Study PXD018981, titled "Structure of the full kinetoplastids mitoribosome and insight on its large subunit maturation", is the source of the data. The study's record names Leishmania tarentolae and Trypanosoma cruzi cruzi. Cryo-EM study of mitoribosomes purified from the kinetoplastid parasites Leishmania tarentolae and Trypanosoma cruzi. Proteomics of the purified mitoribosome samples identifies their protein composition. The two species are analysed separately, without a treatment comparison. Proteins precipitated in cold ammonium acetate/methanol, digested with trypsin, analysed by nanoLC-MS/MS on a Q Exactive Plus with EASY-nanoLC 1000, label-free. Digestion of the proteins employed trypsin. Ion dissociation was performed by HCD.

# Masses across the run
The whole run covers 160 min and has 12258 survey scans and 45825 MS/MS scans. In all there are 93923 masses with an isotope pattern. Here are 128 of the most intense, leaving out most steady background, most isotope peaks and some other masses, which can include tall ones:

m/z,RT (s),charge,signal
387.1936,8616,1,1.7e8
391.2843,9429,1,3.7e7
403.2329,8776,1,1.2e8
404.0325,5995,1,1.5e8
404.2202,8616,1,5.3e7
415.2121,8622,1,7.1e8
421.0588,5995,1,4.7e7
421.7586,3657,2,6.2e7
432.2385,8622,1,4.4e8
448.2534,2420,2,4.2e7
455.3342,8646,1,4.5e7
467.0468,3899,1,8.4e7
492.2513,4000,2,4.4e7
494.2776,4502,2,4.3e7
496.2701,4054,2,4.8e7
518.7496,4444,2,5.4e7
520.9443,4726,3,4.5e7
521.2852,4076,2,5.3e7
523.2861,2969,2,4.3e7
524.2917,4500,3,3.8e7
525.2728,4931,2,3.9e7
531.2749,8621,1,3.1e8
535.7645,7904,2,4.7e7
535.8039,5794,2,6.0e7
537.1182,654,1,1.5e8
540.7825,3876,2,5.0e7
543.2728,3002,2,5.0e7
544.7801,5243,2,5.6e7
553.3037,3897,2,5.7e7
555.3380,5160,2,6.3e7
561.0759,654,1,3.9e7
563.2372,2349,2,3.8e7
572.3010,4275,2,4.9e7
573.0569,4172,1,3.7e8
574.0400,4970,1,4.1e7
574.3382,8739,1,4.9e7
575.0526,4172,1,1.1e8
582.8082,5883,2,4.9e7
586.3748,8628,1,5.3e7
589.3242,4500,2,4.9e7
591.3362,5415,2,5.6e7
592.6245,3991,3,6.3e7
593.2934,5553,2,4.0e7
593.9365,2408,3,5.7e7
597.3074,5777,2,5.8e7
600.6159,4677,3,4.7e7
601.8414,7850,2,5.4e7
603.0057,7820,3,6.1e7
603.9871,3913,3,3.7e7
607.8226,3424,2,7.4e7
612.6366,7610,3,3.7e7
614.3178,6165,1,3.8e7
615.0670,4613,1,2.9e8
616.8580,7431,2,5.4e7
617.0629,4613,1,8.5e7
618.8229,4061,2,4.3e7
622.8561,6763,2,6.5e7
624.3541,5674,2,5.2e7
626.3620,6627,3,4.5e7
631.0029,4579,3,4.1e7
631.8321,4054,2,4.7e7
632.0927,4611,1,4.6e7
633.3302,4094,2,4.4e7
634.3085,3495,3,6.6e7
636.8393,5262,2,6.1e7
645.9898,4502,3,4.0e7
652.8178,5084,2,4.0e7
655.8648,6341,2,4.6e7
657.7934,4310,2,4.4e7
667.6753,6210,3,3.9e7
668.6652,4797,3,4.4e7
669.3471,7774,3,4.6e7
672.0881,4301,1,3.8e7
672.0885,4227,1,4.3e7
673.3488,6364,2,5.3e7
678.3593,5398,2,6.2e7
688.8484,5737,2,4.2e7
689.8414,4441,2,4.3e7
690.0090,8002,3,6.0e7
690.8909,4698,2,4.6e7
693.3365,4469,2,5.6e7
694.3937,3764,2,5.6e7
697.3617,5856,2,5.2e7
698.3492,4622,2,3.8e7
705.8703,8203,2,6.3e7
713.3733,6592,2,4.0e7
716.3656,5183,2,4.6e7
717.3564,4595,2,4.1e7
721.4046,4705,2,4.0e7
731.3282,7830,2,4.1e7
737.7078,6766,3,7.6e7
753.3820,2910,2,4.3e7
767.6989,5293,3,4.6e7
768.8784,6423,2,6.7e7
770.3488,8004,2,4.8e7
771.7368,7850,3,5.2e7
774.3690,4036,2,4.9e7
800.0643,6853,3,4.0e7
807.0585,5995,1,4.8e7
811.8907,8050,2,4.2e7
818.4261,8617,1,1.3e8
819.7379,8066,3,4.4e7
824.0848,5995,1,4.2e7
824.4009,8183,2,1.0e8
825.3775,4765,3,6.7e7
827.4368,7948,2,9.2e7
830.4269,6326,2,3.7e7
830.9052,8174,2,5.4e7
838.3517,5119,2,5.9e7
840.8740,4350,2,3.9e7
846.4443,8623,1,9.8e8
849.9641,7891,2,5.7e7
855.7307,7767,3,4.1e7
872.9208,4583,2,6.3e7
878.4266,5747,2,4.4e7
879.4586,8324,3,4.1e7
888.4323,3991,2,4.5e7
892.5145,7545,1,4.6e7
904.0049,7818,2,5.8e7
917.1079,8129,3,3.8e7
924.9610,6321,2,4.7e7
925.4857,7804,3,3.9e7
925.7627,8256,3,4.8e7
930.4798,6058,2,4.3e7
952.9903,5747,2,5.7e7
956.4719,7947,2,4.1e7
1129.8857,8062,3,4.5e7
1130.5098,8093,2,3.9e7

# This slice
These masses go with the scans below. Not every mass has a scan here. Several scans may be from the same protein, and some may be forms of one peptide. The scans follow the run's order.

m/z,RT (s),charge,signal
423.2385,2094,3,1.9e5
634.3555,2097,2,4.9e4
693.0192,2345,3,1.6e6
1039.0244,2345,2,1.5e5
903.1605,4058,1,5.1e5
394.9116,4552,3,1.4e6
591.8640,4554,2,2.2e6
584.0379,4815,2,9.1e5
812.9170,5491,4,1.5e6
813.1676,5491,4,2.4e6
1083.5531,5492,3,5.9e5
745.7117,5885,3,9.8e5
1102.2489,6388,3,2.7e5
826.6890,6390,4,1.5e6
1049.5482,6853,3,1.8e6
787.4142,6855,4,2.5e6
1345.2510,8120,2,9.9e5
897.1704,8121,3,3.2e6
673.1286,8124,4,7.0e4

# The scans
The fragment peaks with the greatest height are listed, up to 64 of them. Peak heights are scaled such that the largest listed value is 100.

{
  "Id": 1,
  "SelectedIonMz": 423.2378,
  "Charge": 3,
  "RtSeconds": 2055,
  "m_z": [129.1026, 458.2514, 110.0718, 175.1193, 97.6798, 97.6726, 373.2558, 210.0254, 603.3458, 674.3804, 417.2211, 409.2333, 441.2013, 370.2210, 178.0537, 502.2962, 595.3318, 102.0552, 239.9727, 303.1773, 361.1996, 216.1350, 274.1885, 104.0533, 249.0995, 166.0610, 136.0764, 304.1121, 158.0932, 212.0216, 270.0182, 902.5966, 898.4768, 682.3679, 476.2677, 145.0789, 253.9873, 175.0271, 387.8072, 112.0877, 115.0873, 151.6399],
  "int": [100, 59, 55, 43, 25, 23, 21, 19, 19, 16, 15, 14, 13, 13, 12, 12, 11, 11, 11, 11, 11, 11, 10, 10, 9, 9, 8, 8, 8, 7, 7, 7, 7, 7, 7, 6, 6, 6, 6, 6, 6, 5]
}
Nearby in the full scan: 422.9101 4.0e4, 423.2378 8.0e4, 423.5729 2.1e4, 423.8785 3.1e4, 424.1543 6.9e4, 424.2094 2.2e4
Match: VRNPGASKPWR
Chance of being right: 99%
Protein: G domain-containing protein (LtaPh_3009700, A0A640KLT9)
Fragment ions:
  458.2514 y3
  175.1193 y1
  370.2210 b3
  595.3318 b6
  361.1996 y2
  158.0932 y1-NH3
  682.3679 b7
  112.0877 immonium R-NH3

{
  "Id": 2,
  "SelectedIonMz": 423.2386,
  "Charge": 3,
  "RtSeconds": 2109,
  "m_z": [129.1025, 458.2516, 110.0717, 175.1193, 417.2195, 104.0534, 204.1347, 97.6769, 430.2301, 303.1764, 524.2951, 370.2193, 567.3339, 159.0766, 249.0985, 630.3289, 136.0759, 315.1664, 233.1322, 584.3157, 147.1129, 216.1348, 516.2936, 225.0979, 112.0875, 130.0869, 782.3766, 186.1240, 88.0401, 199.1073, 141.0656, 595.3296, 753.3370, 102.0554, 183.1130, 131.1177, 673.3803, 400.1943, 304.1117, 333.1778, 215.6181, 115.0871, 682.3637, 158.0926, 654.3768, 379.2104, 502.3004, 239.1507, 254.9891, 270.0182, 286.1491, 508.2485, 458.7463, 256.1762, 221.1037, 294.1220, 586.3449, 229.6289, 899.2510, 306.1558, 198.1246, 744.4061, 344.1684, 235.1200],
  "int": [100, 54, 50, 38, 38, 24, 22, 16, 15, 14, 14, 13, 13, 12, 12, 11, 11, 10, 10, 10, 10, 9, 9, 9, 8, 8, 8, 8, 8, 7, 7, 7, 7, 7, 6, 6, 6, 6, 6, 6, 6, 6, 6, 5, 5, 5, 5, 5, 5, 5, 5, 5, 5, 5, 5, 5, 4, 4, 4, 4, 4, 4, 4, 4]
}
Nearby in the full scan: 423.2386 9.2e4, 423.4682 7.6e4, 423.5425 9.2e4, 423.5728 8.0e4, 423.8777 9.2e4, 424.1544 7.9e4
Same precursor as scan 1. Shared peaks include that scan's b3, b6, b7, y1 and y3.
Match: VRNPGASKPWR
Chance of being right: 99%
Protein: G domain-containing protein (LtaPh_3009700, A0A640KLT9)
Fragment ions:
  458.2516 y3
  175.1193 y1
  524.2951 b5
  370.2193 b3
  567.3339 a6
  112.0875 immonium R-NH3
  595.3296 b6
  673.3803 y5
  682.3637 b7
  158.0926 y1-NH3
  239.1507 b2-NH3
  256.1762 b2
  586.3449 y4
  229.6289 y3 2+
  744.4061 y6
  344.1684 y2-NH3
Probably co-isolated: SPHSVMNVNQR, 3+, precursor 423.54. Ions: y2 303.1764, y3 417.2195, b5 508.2485, y5 630.3289, b7 753.3370

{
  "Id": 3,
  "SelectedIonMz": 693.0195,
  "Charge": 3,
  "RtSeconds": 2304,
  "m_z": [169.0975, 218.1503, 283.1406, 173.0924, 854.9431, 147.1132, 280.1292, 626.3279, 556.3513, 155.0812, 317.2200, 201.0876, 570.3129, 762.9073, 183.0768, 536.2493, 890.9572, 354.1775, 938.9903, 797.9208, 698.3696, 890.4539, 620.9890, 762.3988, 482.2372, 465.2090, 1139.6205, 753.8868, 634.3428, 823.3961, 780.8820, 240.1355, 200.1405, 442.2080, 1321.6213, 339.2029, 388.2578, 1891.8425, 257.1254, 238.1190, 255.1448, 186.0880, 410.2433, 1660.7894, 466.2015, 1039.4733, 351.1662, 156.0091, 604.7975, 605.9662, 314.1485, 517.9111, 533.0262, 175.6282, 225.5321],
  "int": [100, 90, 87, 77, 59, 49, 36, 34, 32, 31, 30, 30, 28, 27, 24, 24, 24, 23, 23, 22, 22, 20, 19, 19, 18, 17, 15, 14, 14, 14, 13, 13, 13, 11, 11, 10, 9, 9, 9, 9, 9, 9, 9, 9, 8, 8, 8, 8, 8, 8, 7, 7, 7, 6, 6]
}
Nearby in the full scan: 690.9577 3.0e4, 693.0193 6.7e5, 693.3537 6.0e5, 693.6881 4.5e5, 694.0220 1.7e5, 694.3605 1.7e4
Match: EAPANAQQQPSRGGEPAAVAK
Chance of being right: 99%
Protein: G domain-containing protein (LtaPh_3009700, A0A640KLT9)
Fragment ions:
  169.0975 internal-AP
  218.1503 y2
  283.1406 internal-PAN
  173.0924 a2
  854.9431 y17 2+
  147.1132 y1
  280.1292 b3-H2O
  626.3279 y19 3+
  556.3513 y6
  317.2200 y3
  201.0876 b2
  570.3129 y12 2+
  762.9073 y15 2+ iso1
  183.0768 b2-H2O
  536.2493 b6-H2O
  890.9572 y18 2+ iso1
  354.1775 internal-QQP
  938.9903 y19 2+
  797.9208 y16 2+
  698.3696 y14 2+
  890.4539 y18 2+
  762.3988 y15 2+
  482.2372 internal-QQQP
  465.2090 b5-H2O
  1139.6205 y12
  753.8868 y15-NH3 2+
  634.3428 y13 2+
  240.1355 internal-APA
  200.1405 y2-H2O
  442.2080 internal-NAQQ
  339.2029 internal-PAAV
  388.2578 y4
  257.1254 internal-QQ
  186.0880 internal-AN
  410.2433 internal-PAAVA
  351.1662 b4-H2O
  314.1485 internal-NAQ

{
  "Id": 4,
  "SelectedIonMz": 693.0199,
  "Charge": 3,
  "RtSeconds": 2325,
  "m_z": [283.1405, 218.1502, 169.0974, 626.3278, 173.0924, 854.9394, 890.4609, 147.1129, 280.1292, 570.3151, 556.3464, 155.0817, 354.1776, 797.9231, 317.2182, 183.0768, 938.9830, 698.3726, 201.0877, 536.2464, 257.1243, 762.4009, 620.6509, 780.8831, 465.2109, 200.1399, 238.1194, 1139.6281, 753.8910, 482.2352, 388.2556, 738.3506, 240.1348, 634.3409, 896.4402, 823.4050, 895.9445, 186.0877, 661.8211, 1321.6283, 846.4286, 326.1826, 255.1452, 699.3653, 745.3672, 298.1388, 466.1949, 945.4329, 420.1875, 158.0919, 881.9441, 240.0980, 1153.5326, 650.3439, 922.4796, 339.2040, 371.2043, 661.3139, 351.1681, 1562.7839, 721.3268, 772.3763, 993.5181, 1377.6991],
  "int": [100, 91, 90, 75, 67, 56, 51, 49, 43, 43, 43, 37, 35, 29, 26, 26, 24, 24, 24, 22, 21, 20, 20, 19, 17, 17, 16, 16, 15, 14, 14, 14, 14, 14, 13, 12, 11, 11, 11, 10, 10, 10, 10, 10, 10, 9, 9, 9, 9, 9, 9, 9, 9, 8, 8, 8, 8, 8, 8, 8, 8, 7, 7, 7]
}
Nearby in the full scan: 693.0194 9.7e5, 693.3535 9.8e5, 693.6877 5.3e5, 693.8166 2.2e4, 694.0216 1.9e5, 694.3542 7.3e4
Same precursor as scan 3 and at about the same time. Shared peaks include that scan's y13 2+, y14 2+, y15 2+, y16 2+, y17 2+, y18 2+, y19 2+ and y19 3+.
Match: EAPANAQQQPSRGGEPAAVAK
Chance of being right: 99%
Protein: G domain-containing protein (LtaPh_3009700, A0A640KLT9)
Fragment ions:
  283.1405 internal-PAN
  218.1502 y2
  169.0974 internal-AP
  626.3278 y19 3+
  173.0924 a2
  854.9394 y17 2+
  890.4609 y18 2+
  147.1129 y1
  280.1292 b3-H2O
  570.3151 y12 2+
  556.3464 y6
  354.1776 internal-QQP
  797.9231 y16 2+
  317.2182 y3
  183.0768 b2-H2O
  938.9830 y19 2+
  698.3726 y14 2+
  201.0877 b2
  536.2464 b6-H2O
  257.1243 internal-QQ
  762.4009 y15 2+
  465.2109 b5-H2O
  200.1399 y2-H2O
  1139.6281 y12
  753.8910 y15-NH3 2+
  482.2352 internal-QQQP
  388.2556 y4
  240.1348 internal-APA
  634.3409 y13 2+
  186.0877 internal-AN
  846.4286 y17-NH3 2+
  298.1388 b3
  466.1949 b5-NH3
  158.0919 internal-AN-CO
  881.9441 y18-NH3 2+
  339.2040 internal-PAAV
  351.1681 b4-H2O

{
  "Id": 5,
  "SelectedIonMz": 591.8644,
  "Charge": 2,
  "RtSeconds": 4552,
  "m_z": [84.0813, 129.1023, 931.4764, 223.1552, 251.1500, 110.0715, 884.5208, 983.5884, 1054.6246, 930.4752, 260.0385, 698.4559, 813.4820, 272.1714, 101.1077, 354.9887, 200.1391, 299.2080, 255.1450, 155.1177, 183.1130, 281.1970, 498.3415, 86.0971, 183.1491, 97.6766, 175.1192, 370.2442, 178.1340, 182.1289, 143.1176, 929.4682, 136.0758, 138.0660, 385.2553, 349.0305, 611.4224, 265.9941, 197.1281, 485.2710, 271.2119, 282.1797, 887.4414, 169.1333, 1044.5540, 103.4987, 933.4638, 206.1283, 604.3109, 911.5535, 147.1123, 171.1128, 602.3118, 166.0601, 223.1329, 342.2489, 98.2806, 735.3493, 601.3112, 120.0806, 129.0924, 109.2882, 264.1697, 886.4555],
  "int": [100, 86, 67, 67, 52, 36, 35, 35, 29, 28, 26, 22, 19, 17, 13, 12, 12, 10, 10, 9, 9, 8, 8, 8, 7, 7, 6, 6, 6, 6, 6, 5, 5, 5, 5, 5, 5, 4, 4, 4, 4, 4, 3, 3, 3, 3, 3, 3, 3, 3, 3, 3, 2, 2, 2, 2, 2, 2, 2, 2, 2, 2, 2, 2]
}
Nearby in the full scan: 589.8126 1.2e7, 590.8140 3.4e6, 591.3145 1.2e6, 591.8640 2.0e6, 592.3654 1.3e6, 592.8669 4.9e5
Match: KAVADSILLPR
Chance of being right: 99%
Protein: G domain-containing protein (LtaPh_3009700, A0A640KLT9)
Fragment ions:
  84.0813 immonium K-NH3
  884.5208 y8
  983.5884 y9
  1054.6246 y10
  698.4559 y6
  813.4820 y7
  272.1714 y2
  101.1077 a1
  200.1391 b2
  299.2080 b3
  255.1450 y2-NH3
  183.1130 b2-NH3
  281.1970 b3-H2O
  498.3415 y4
  86.0971 immonium L/I
  175.1192 y1
  370.2442 b4
  182.1289 b2-H2O
  385.2553 y3
  611.4224 y5
  485.2710 b5
  271.2119 a3
  282.1797 b3-NH3
  911.5535 b9
  342.2489 a4

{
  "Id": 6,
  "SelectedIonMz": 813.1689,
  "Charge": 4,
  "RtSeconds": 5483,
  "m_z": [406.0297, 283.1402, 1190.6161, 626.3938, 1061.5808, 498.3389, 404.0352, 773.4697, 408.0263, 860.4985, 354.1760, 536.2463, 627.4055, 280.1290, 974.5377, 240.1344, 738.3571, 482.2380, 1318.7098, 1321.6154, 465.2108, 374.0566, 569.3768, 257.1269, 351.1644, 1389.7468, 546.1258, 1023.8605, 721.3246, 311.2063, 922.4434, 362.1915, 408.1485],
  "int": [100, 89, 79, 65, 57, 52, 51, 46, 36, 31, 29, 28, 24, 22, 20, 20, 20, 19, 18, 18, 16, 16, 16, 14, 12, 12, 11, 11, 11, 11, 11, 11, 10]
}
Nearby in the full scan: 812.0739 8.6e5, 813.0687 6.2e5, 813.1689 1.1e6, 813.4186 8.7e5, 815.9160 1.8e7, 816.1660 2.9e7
Match: EAPANAQQQPSRGGEPAAVAKESNSFGAPLLR selected as M+1
Chance of being right: 90%
Protein: G domain-containing protein (LtaPh_3009700, A0A640KLT9)
Fragment ions:
  283.1402 internal-PAN
  1190.6161 y11
  626.3938 y6
  1061.5808 y10
  498.3389 y4
  773.4697 y7
  860.4985 y8
  354.1760 internal-QQP
  536.2463 b6-H2O
  280.1290 b3-H2O
  974.5377 y9
  240.1344 internal-APA
  482.2380 internal-QQQP
  1318.7098 y12
  465.2108 b5-H2O
  569.3768 y5
  351.1644 b4-H2O
  1389.7468 y13

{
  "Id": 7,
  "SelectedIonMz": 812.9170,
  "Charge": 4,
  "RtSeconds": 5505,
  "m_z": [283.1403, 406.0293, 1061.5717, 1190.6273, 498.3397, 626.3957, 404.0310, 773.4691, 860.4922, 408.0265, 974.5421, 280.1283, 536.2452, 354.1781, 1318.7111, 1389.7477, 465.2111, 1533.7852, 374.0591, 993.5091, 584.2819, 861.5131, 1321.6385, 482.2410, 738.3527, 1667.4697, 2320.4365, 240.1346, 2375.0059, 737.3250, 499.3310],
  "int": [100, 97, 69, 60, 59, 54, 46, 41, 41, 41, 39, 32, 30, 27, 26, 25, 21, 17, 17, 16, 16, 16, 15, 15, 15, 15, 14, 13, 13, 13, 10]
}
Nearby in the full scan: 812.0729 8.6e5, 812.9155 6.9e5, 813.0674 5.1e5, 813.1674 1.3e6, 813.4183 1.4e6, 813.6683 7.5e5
Match: EAPANAQQQPSRGGEPAAVAKESNSFGAPLLR
Chance of being right: 90%
Protein: G domain-containing protein (LtaPh_3009700, A0A640KLT9)
Fragment ions:
  283.1403 internal-PAN
  1061.5717 y10
  1190.6273 y11
  498.3397 y4
  626.3957 y6
  773.4691 y7
  860.4922 y8
  974.5421 y9
  280.1283 b3-H2O
  536.2452 b6-H2O
  354.1781 internal-QQP
  1318.7111 y12
  1389.7477 y13
  465.2111 b5-H2O
  584.2819 internal-PSRGGE
  240.1346 internal-APA

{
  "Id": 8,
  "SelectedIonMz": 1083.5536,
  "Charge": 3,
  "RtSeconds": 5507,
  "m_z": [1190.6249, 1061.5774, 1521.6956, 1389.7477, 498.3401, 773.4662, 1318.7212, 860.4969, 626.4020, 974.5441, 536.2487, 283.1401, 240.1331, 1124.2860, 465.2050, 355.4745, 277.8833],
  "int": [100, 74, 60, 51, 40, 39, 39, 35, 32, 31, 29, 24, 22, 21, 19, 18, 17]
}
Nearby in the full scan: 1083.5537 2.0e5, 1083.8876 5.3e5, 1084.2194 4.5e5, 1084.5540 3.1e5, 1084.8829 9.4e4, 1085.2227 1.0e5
Same neutral mass as scan 7, at another charge and at about the same time. Recurring here: scan 7's y6, y7, y8, y9, y10, y11, y12 and y13.
Match: EAPANAQQQPSRGGEPAAVAKESNSFGAPLLR
Chance of being right: 90%
Protein: G domain-containing protein (LtaPh_3009700, A0A640KLT9)
Fragment ions:
  1190.6249 y11
  1061.5774 y10
  1521.6956 b15
  1389.7477 y13
  498.3401 y4
  773.4662 y7
  1318.7212 y12
  860.4969 y8
  626.4020 y6
  974.5441 y9
  536.2487 b6-H2O
  283.1401 internal-PAN
  240.1331 internal-APA
  465.2050 b5-H2O

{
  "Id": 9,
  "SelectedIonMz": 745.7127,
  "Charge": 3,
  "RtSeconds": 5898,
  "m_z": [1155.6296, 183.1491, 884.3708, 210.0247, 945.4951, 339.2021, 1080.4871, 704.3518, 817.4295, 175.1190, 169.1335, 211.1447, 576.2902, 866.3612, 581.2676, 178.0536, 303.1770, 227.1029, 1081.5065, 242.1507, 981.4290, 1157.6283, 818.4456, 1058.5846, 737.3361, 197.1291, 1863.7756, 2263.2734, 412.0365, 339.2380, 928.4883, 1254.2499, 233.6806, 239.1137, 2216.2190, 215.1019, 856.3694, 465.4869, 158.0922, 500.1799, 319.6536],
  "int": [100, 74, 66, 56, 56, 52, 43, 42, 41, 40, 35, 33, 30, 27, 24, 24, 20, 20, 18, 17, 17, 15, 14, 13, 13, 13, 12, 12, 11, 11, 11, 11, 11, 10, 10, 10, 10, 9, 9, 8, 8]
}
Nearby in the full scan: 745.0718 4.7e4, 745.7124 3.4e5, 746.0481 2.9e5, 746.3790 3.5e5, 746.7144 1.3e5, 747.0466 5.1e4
Match: VDTHQSSEPVPLQLQC(cam)LQR
Chance of being right: 99%
Protein: G domain-containing protein (LtaPh_3009700, A0A640KLT9)
Fragment ions:
  1155.6296 y9
  183.1491 internal-PL-CO
  884.3708 b8
  945.4951 y7
  339.2021 internal-PLQ
  1080.4871 b10
  704.3518 y5
  817.4295 y6
  175.1190 y1
  169.1335 internal-PV-CO
  211.1447 internal-PL
  576.2902 y4
  866.3612 b8-H2O
  581.2676 b5
  303.1770 y2
  227.1029 internal-EP
  242.1507 internal-LQ
  981.4290 b9
  1058.5846 y8
  197.1291 internal-PV
  239.1137 internal-TH
  215.1019 b2
  158.0922 y1-NH3

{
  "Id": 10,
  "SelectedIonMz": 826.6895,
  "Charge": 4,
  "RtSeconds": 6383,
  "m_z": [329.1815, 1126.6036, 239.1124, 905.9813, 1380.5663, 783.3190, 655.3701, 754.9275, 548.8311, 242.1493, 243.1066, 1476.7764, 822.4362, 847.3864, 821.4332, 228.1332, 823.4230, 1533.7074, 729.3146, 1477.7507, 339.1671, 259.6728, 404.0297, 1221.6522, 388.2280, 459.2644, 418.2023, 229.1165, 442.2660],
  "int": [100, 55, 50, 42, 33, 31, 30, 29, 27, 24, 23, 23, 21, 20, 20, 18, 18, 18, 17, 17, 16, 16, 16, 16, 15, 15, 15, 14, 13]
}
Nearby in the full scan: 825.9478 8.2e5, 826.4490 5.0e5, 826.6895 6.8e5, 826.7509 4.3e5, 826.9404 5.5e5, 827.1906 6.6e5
Match: SLQLNVEKVDTHQSSEPVPLQLQC(cam)LQRR selected as M+1
Chance of being right: 60%
Protein: G domain-containing protein (LtaPh_3009700, A0A640KLT9), if the peptide is right
Fragment ions:
  329.1815 b3
  1126.6036 b10
  905.9813 y15 2+
  655.3701 b6
  1477.7507 b26-H2O 2+
  442.2660 b4

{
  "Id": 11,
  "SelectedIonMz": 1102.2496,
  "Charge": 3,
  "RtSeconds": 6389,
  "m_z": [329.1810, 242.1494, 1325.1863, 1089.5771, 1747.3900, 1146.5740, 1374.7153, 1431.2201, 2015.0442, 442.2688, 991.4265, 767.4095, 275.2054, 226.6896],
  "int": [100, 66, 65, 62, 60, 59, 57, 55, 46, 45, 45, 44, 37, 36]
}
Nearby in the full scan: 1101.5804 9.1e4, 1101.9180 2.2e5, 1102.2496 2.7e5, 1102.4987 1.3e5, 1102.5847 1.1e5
Match: SLQLNVEKVDTHQSSEPVPLQLQC(cam)LQRR selected as M+2
Chance of being right: 60%
Protein: G domain-containing protein (LtaPh_3009700, A0A640KLT9), if the peptide is right
Fragment ions:
  329.1810 b3
  1146.5740 y19 2+
  1431.2201 y24 2+
  442.2688 b4

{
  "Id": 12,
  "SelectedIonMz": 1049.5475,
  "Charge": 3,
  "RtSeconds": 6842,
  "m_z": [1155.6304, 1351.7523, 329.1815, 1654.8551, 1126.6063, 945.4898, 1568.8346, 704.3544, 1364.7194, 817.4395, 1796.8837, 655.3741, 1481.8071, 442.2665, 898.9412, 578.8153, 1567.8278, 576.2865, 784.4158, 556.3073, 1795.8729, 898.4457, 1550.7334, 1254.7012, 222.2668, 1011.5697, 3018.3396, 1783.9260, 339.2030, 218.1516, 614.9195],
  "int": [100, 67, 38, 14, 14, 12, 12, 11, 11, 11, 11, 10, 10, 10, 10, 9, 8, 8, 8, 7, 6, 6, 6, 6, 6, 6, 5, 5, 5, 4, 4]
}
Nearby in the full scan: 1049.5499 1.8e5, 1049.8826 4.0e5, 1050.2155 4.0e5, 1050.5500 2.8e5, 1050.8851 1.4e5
Compared with scan 9, this peptide measures about 911.50 Da heavier. Recurring here: that scan's y4, y5, y6, y7 and y9. Shifted by that mass: that scan's b2 to 1126.6063 (b10 here), b8 to 1795.8729 (b16 here).
Match: SLQLNVEKVDTHQSSEPVPLQLQC(cam)LQR
Chance of being right: 99%
Protein: G domain-containing protein (LtaPh_3009700, A0A640KLT9)
Fragment ions:
  1155.6304 y9
  1351.7523 y11
  329.1815 b3
  1654.8551 y14
  1126.6063 b10
  945.4898 y7
  1568.8346 y13 iso1
  704.3544 y5
  1364.7194 b12
  817.4395 y6
  1796.8837 b16 iso1
  655.3741 b6
  442.2665 b4
  898.9412 b16 2+ iso1
  1567.8278 y13
  576.2865 y4
  784.4158 b7
  556.3073 b5
  1795.8729 b16
  898.4457 b16 2+
  1254.7012 y10
  1011.5697 b9
  339.2030 internal-PLQ

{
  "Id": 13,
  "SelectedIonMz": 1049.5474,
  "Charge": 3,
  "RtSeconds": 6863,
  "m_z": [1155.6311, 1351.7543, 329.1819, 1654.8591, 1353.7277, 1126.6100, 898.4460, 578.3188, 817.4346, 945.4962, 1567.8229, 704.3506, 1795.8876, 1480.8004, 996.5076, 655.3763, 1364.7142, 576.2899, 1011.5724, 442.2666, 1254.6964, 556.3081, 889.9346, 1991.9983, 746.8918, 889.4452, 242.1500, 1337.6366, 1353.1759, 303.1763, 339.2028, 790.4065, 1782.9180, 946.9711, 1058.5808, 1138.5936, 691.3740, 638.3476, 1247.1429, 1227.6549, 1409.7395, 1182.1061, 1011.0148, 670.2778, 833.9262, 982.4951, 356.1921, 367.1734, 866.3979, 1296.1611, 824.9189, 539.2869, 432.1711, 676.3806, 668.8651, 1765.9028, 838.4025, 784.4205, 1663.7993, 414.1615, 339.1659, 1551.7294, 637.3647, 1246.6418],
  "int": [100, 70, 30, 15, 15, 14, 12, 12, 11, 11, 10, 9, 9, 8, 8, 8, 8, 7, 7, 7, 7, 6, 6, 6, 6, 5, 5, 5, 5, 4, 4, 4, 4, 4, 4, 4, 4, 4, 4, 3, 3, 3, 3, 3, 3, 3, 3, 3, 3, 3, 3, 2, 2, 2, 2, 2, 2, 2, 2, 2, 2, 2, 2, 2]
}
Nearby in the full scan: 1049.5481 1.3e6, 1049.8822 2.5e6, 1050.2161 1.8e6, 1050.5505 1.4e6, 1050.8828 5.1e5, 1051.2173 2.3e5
The same precursor as scan 12 and at about the same time. Recurring here: scan 12's y5, y6, y7, y9, y10, y11, y13 and y14.
Match: SLQLNVEKVDTHQSSEPVPLQLQC(cam)LQR
Chance of being right: 99%
Protein: G domain-containing protein (LtaPh_3009700, A0A640KLT9)
Fragment ions:
  1155.6311 y9
  1351.7543 y11
  329.1819 b3
  1654.8591 y14
  1126.6100 b10
  898.4460 b16 2+
  578.3188 y9 2+
  817.4346 y6
  945.4962 y7
  1567.8229 y13
  704.3506 y5
  1795.8876 b16
  1480.8004 y12
  996.5076 b18 2+
  655.3763 b6
  1364.7142 b12
  576.2899 y4
  1011.5724 b9
  442.2666 b4
  1254.6964 y10
  556.3081 b5
  889.9346 b16-NH3 2+
  1991.9983 b18
  746.8918 b13 2+
  889.4452 b16-H2O 2+
  242.1500 internal-LQ
  1353.1759 y23 2+
  303.1763 y2
  339.2028 internal-PLQ
  790.4065 b14 2+
  1782.9180 y15
  946.9711 b17 2+
  1058.5808 y8
  1138.5936 y9-NH3
  638.3476 b6-NH3
  1247.1429 y21 2+ iso1
  1227.6549 b11
  1409.7395 y24 2+
  1182.1061 y20 2+
  1011.0148 y17 2+
  833.9262 b15 2+
  356.1921 internal-QLN
  367.1734 internal-THQ
  1296.1611 y22 2+
  824.9189 b15-H2O 2+
  539.2869 b5-NH3
  432.1711 internal-QSSE
  676.3806 y11 2+
  1765.9028 y15-NH3
  784.4205 b7
  637.3647 b6-H2O
  1246.6418 y21 2+

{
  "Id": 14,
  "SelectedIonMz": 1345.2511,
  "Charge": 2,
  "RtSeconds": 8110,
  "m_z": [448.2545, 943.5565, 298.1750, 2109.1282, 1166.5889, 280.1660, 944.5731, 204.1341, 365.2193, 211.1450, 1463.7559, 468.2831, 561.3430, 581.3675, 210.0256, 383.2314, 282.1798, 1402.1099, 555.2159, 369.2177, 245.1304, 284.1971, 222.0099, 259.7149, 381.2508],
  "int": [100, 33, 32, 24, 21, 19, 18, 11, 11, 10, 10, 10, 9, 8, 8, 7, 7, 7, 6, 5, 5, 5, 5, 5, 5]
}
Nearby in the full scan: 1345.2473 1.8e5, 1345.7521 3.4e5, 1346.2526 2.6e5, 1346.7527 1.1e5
Match: AVLPLSPPSSAGGSGLQAGVPIATIPFGK
Chance of being right: 90%
Protein: G domain-containing protein (LtaPh_3009700, A0A640KLT9)
Fragment ions:
  448.2545 y4
  943.5565 y9
  298.1750 internal-PLS
  2109.1282 y23
  280.1660 internal-PLS-H2O
  204.1341 y2
  211.1450 internal-LP
  561.3430 y5
  581.3675 b6
  383.2314 internal-PIAT
  282.1798 internal-PIA
  245.1304 internal-PF
  284.1971 b3
  381.2508 b4

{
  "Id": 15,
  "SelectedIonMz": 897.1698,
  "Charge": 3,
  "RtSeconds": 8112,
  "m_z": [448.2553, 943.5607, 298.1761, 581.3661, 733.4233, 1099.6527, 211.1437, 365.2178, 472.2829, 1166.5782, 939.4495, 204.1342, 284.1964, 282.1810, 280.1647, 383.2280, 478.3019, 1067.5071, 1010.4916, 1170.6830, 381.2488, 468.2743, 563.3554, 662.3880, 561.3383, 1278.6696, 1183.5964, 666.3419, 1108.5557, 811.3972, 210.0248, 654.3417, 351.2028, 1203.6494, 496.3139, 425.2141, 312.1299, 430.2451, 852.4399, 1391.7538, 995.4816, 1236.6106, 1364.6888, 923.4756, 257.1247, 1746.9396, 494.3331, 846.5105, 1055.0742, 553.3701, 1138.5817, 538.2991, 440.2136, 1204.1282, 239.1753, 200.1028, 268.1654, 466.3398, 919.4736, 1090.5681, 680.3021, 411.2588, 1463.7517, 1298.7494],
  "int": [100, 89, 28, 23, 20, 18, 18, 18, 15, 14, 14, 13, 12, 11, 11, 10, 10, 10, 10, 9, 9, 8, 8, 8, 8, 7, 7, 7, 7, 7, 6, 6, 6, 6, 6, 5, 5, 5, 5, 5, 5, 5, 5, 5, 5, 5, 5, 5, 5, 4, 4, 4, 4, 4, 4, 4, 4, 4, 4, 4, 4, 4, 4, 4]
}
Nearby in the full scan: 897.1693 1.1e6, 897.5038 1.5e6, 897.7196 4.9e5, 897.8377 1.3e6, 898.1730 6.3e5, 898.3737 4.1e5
Same neutral mass as scan 14, at another charge and at about the same time. Recurring here: that scan's b3, b4, b6, y2, y4, y5 and y9.
Match: AVLPLSPPSSAGGSGLQAGVPIATIPFGK
Chance of being right: 99%
Protein: G domain-containing protein (LtaPh_3009700, A0A640KLT9)
Fragment ions:
  448.2553 y4
  943.5607 y9
  298.1761 internal-PLS
  581.3661 b6
  733.4233 y7
  1099.6527 y11
  211.1437 internal-LP
  472.2829 y9 2+
  204.1342 y2
  284.1964 b3
  282.1810 internal-PIA
  280.1647 internal-PLS-H2O
  383.2280 internal-PIAT
  1170.6830 y12
  381.2488 b4
  563.3554 b6-H2O
  662.3880 y6
  561.3383 y5
  1278.6696 b15
  351.2028 y3
  1203.6494 y26 2+
  496.3139 internal-PIATI
  430.2451 y4-H2O
  1391.7538 b16
  257.1247 internal-QAG
  1746.9396 b20
  494.3331 b5
  846.5105 y8
  1055.0742 y23 2+
  553.3701 a6
  440.2136 internal-PPSSA
  200.1028 internal-QA
  466.3398 a5
  411.2588 internal-LPLS
  1298.7494 y13

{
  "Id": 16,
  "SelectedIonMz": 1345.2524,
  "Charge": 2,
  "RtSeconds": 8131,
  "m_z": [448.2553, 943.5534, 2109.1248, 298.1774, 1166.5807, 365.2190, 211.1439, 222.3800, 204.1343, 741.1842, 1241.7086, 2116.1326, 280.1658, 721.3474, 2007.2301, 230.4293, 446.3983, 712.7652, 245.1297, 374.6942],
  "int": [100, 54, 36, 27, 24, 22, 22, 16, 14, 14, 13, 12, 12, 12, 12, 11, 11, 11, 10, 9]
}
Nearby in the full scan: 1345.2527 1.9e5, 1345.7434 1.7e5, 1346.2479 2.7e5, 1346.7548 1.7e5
Same precursor as scan 14 and at about the same time. Recurring here: that scan's y2, y4, y9 and y23.
Match: AVLPLSPPSSAGGSGLQAGVPIATIPFGK
Chance of being right: 60%
Protein: G domain-containing protein (LtaPh_3009700, A0A640KLT9), if the peptide is right
Fragment ions:
  448.2553 y4
  943.5534 y9
  2109.1248 y23
  298.1774 internal-PLS
  211.1439 internal-LP
  204.1343 y2
  280.1658 internal-PLS-H2O
  245.1297 internal-PF

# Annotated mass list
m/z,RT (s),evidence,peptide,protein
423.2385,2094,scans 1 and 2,VRNPGASKPWR,G domain-containing protein (A0A640KLT9)
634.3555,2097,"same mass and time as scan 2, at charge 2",VRNPGASKPWR,G domain-containing protein (A0A640KLT9)
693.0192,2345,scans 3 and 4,EAPANAQQQPSRGGEPAAVAK,G domain-containing protein (A0A640KLT9)
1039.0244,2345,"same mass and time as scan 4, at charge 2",EAPANAQQQPSRGGEPAAVAK,G domain-containing protein (A0A640KLT9)
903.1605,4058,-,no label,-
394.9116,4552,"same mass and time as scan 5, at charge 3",KAVADSILLPR,G domain-containing protein (A0A640KLT9)
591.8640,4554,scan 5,KAVADSILLPR,G domain-containing protein (A0A640KLT9)
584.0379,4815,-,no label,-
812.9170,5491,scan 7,EAPANAQQQPSRGGEPAAVAKESNSFGAPLLR,G domain-containing protein (A0A640KLT9)
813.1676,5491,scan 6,EAPANAQQQPSRGGEPAAVAKESNSFGAPLLR selected as M+1,G domain-containing protein (A0A640KLT9)
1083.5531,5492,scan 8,EAPANAQQQPSRGGEPAAVAKESNSFGAPLLR,G domain-containing protein (A0A640KLT9)
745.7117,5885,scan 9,VDTHQSSEPVPLQLQC(cam)LQR,G domain-containing protein (A0A640KLT9)
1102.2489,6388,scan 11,SLQLNVEKVDTHQSSEPVPLQLQC(cam)LQRR selected as M+2 (uncertain),"G domain-containing protein (A0A640KLT9), if the peptide is right"
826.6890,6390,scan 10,SLQLNVEKVDTHQSSEPVPLQLQC(cam)LQRR selected as M+1 (uncertain),"G domain-containing protein (A0A640KLT9), if the peptide is right"
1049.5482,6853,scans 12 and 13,SLQLNVEKVDTHQSSEPVPLQLQC(cam)LQR,G domain-containing protein (A0A640KLT9)
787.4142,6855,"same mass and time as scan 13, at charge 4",SLQLNVEKVDTHQSSEPVPLQLQC(cam)LQR,G domain-containing protein (A0A640KLT9)
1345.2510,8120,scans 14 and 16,AVLPLSPPSSAGGSGLQAGVPIATIPFGK,G domain-containing protein (A0A640KLT9)
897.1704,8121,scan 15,AVLPLSPPSSAGGSGLQAGVPIATIPFGK,G domain-containing protein (A0A640KLT9)
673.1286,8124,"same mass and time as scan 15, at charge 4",AVLPLSPPSSAGGSGLQAGVPIATIPFGK,G domain-containing protein (A0A640KLT9)

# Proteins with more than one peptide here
- Scans 1, 2, 3, 4, 5, 6, 7, 8, 9, 12, 13, 14 and 15: 7 peptides of G domain-containing protein (LtaPh_3009700, A0A640KLT9). These scans cover residues 27-37, 87-118, 160-215 and 219-229 of its 997 residues. Scans 10, 11 and 16 may belong here too.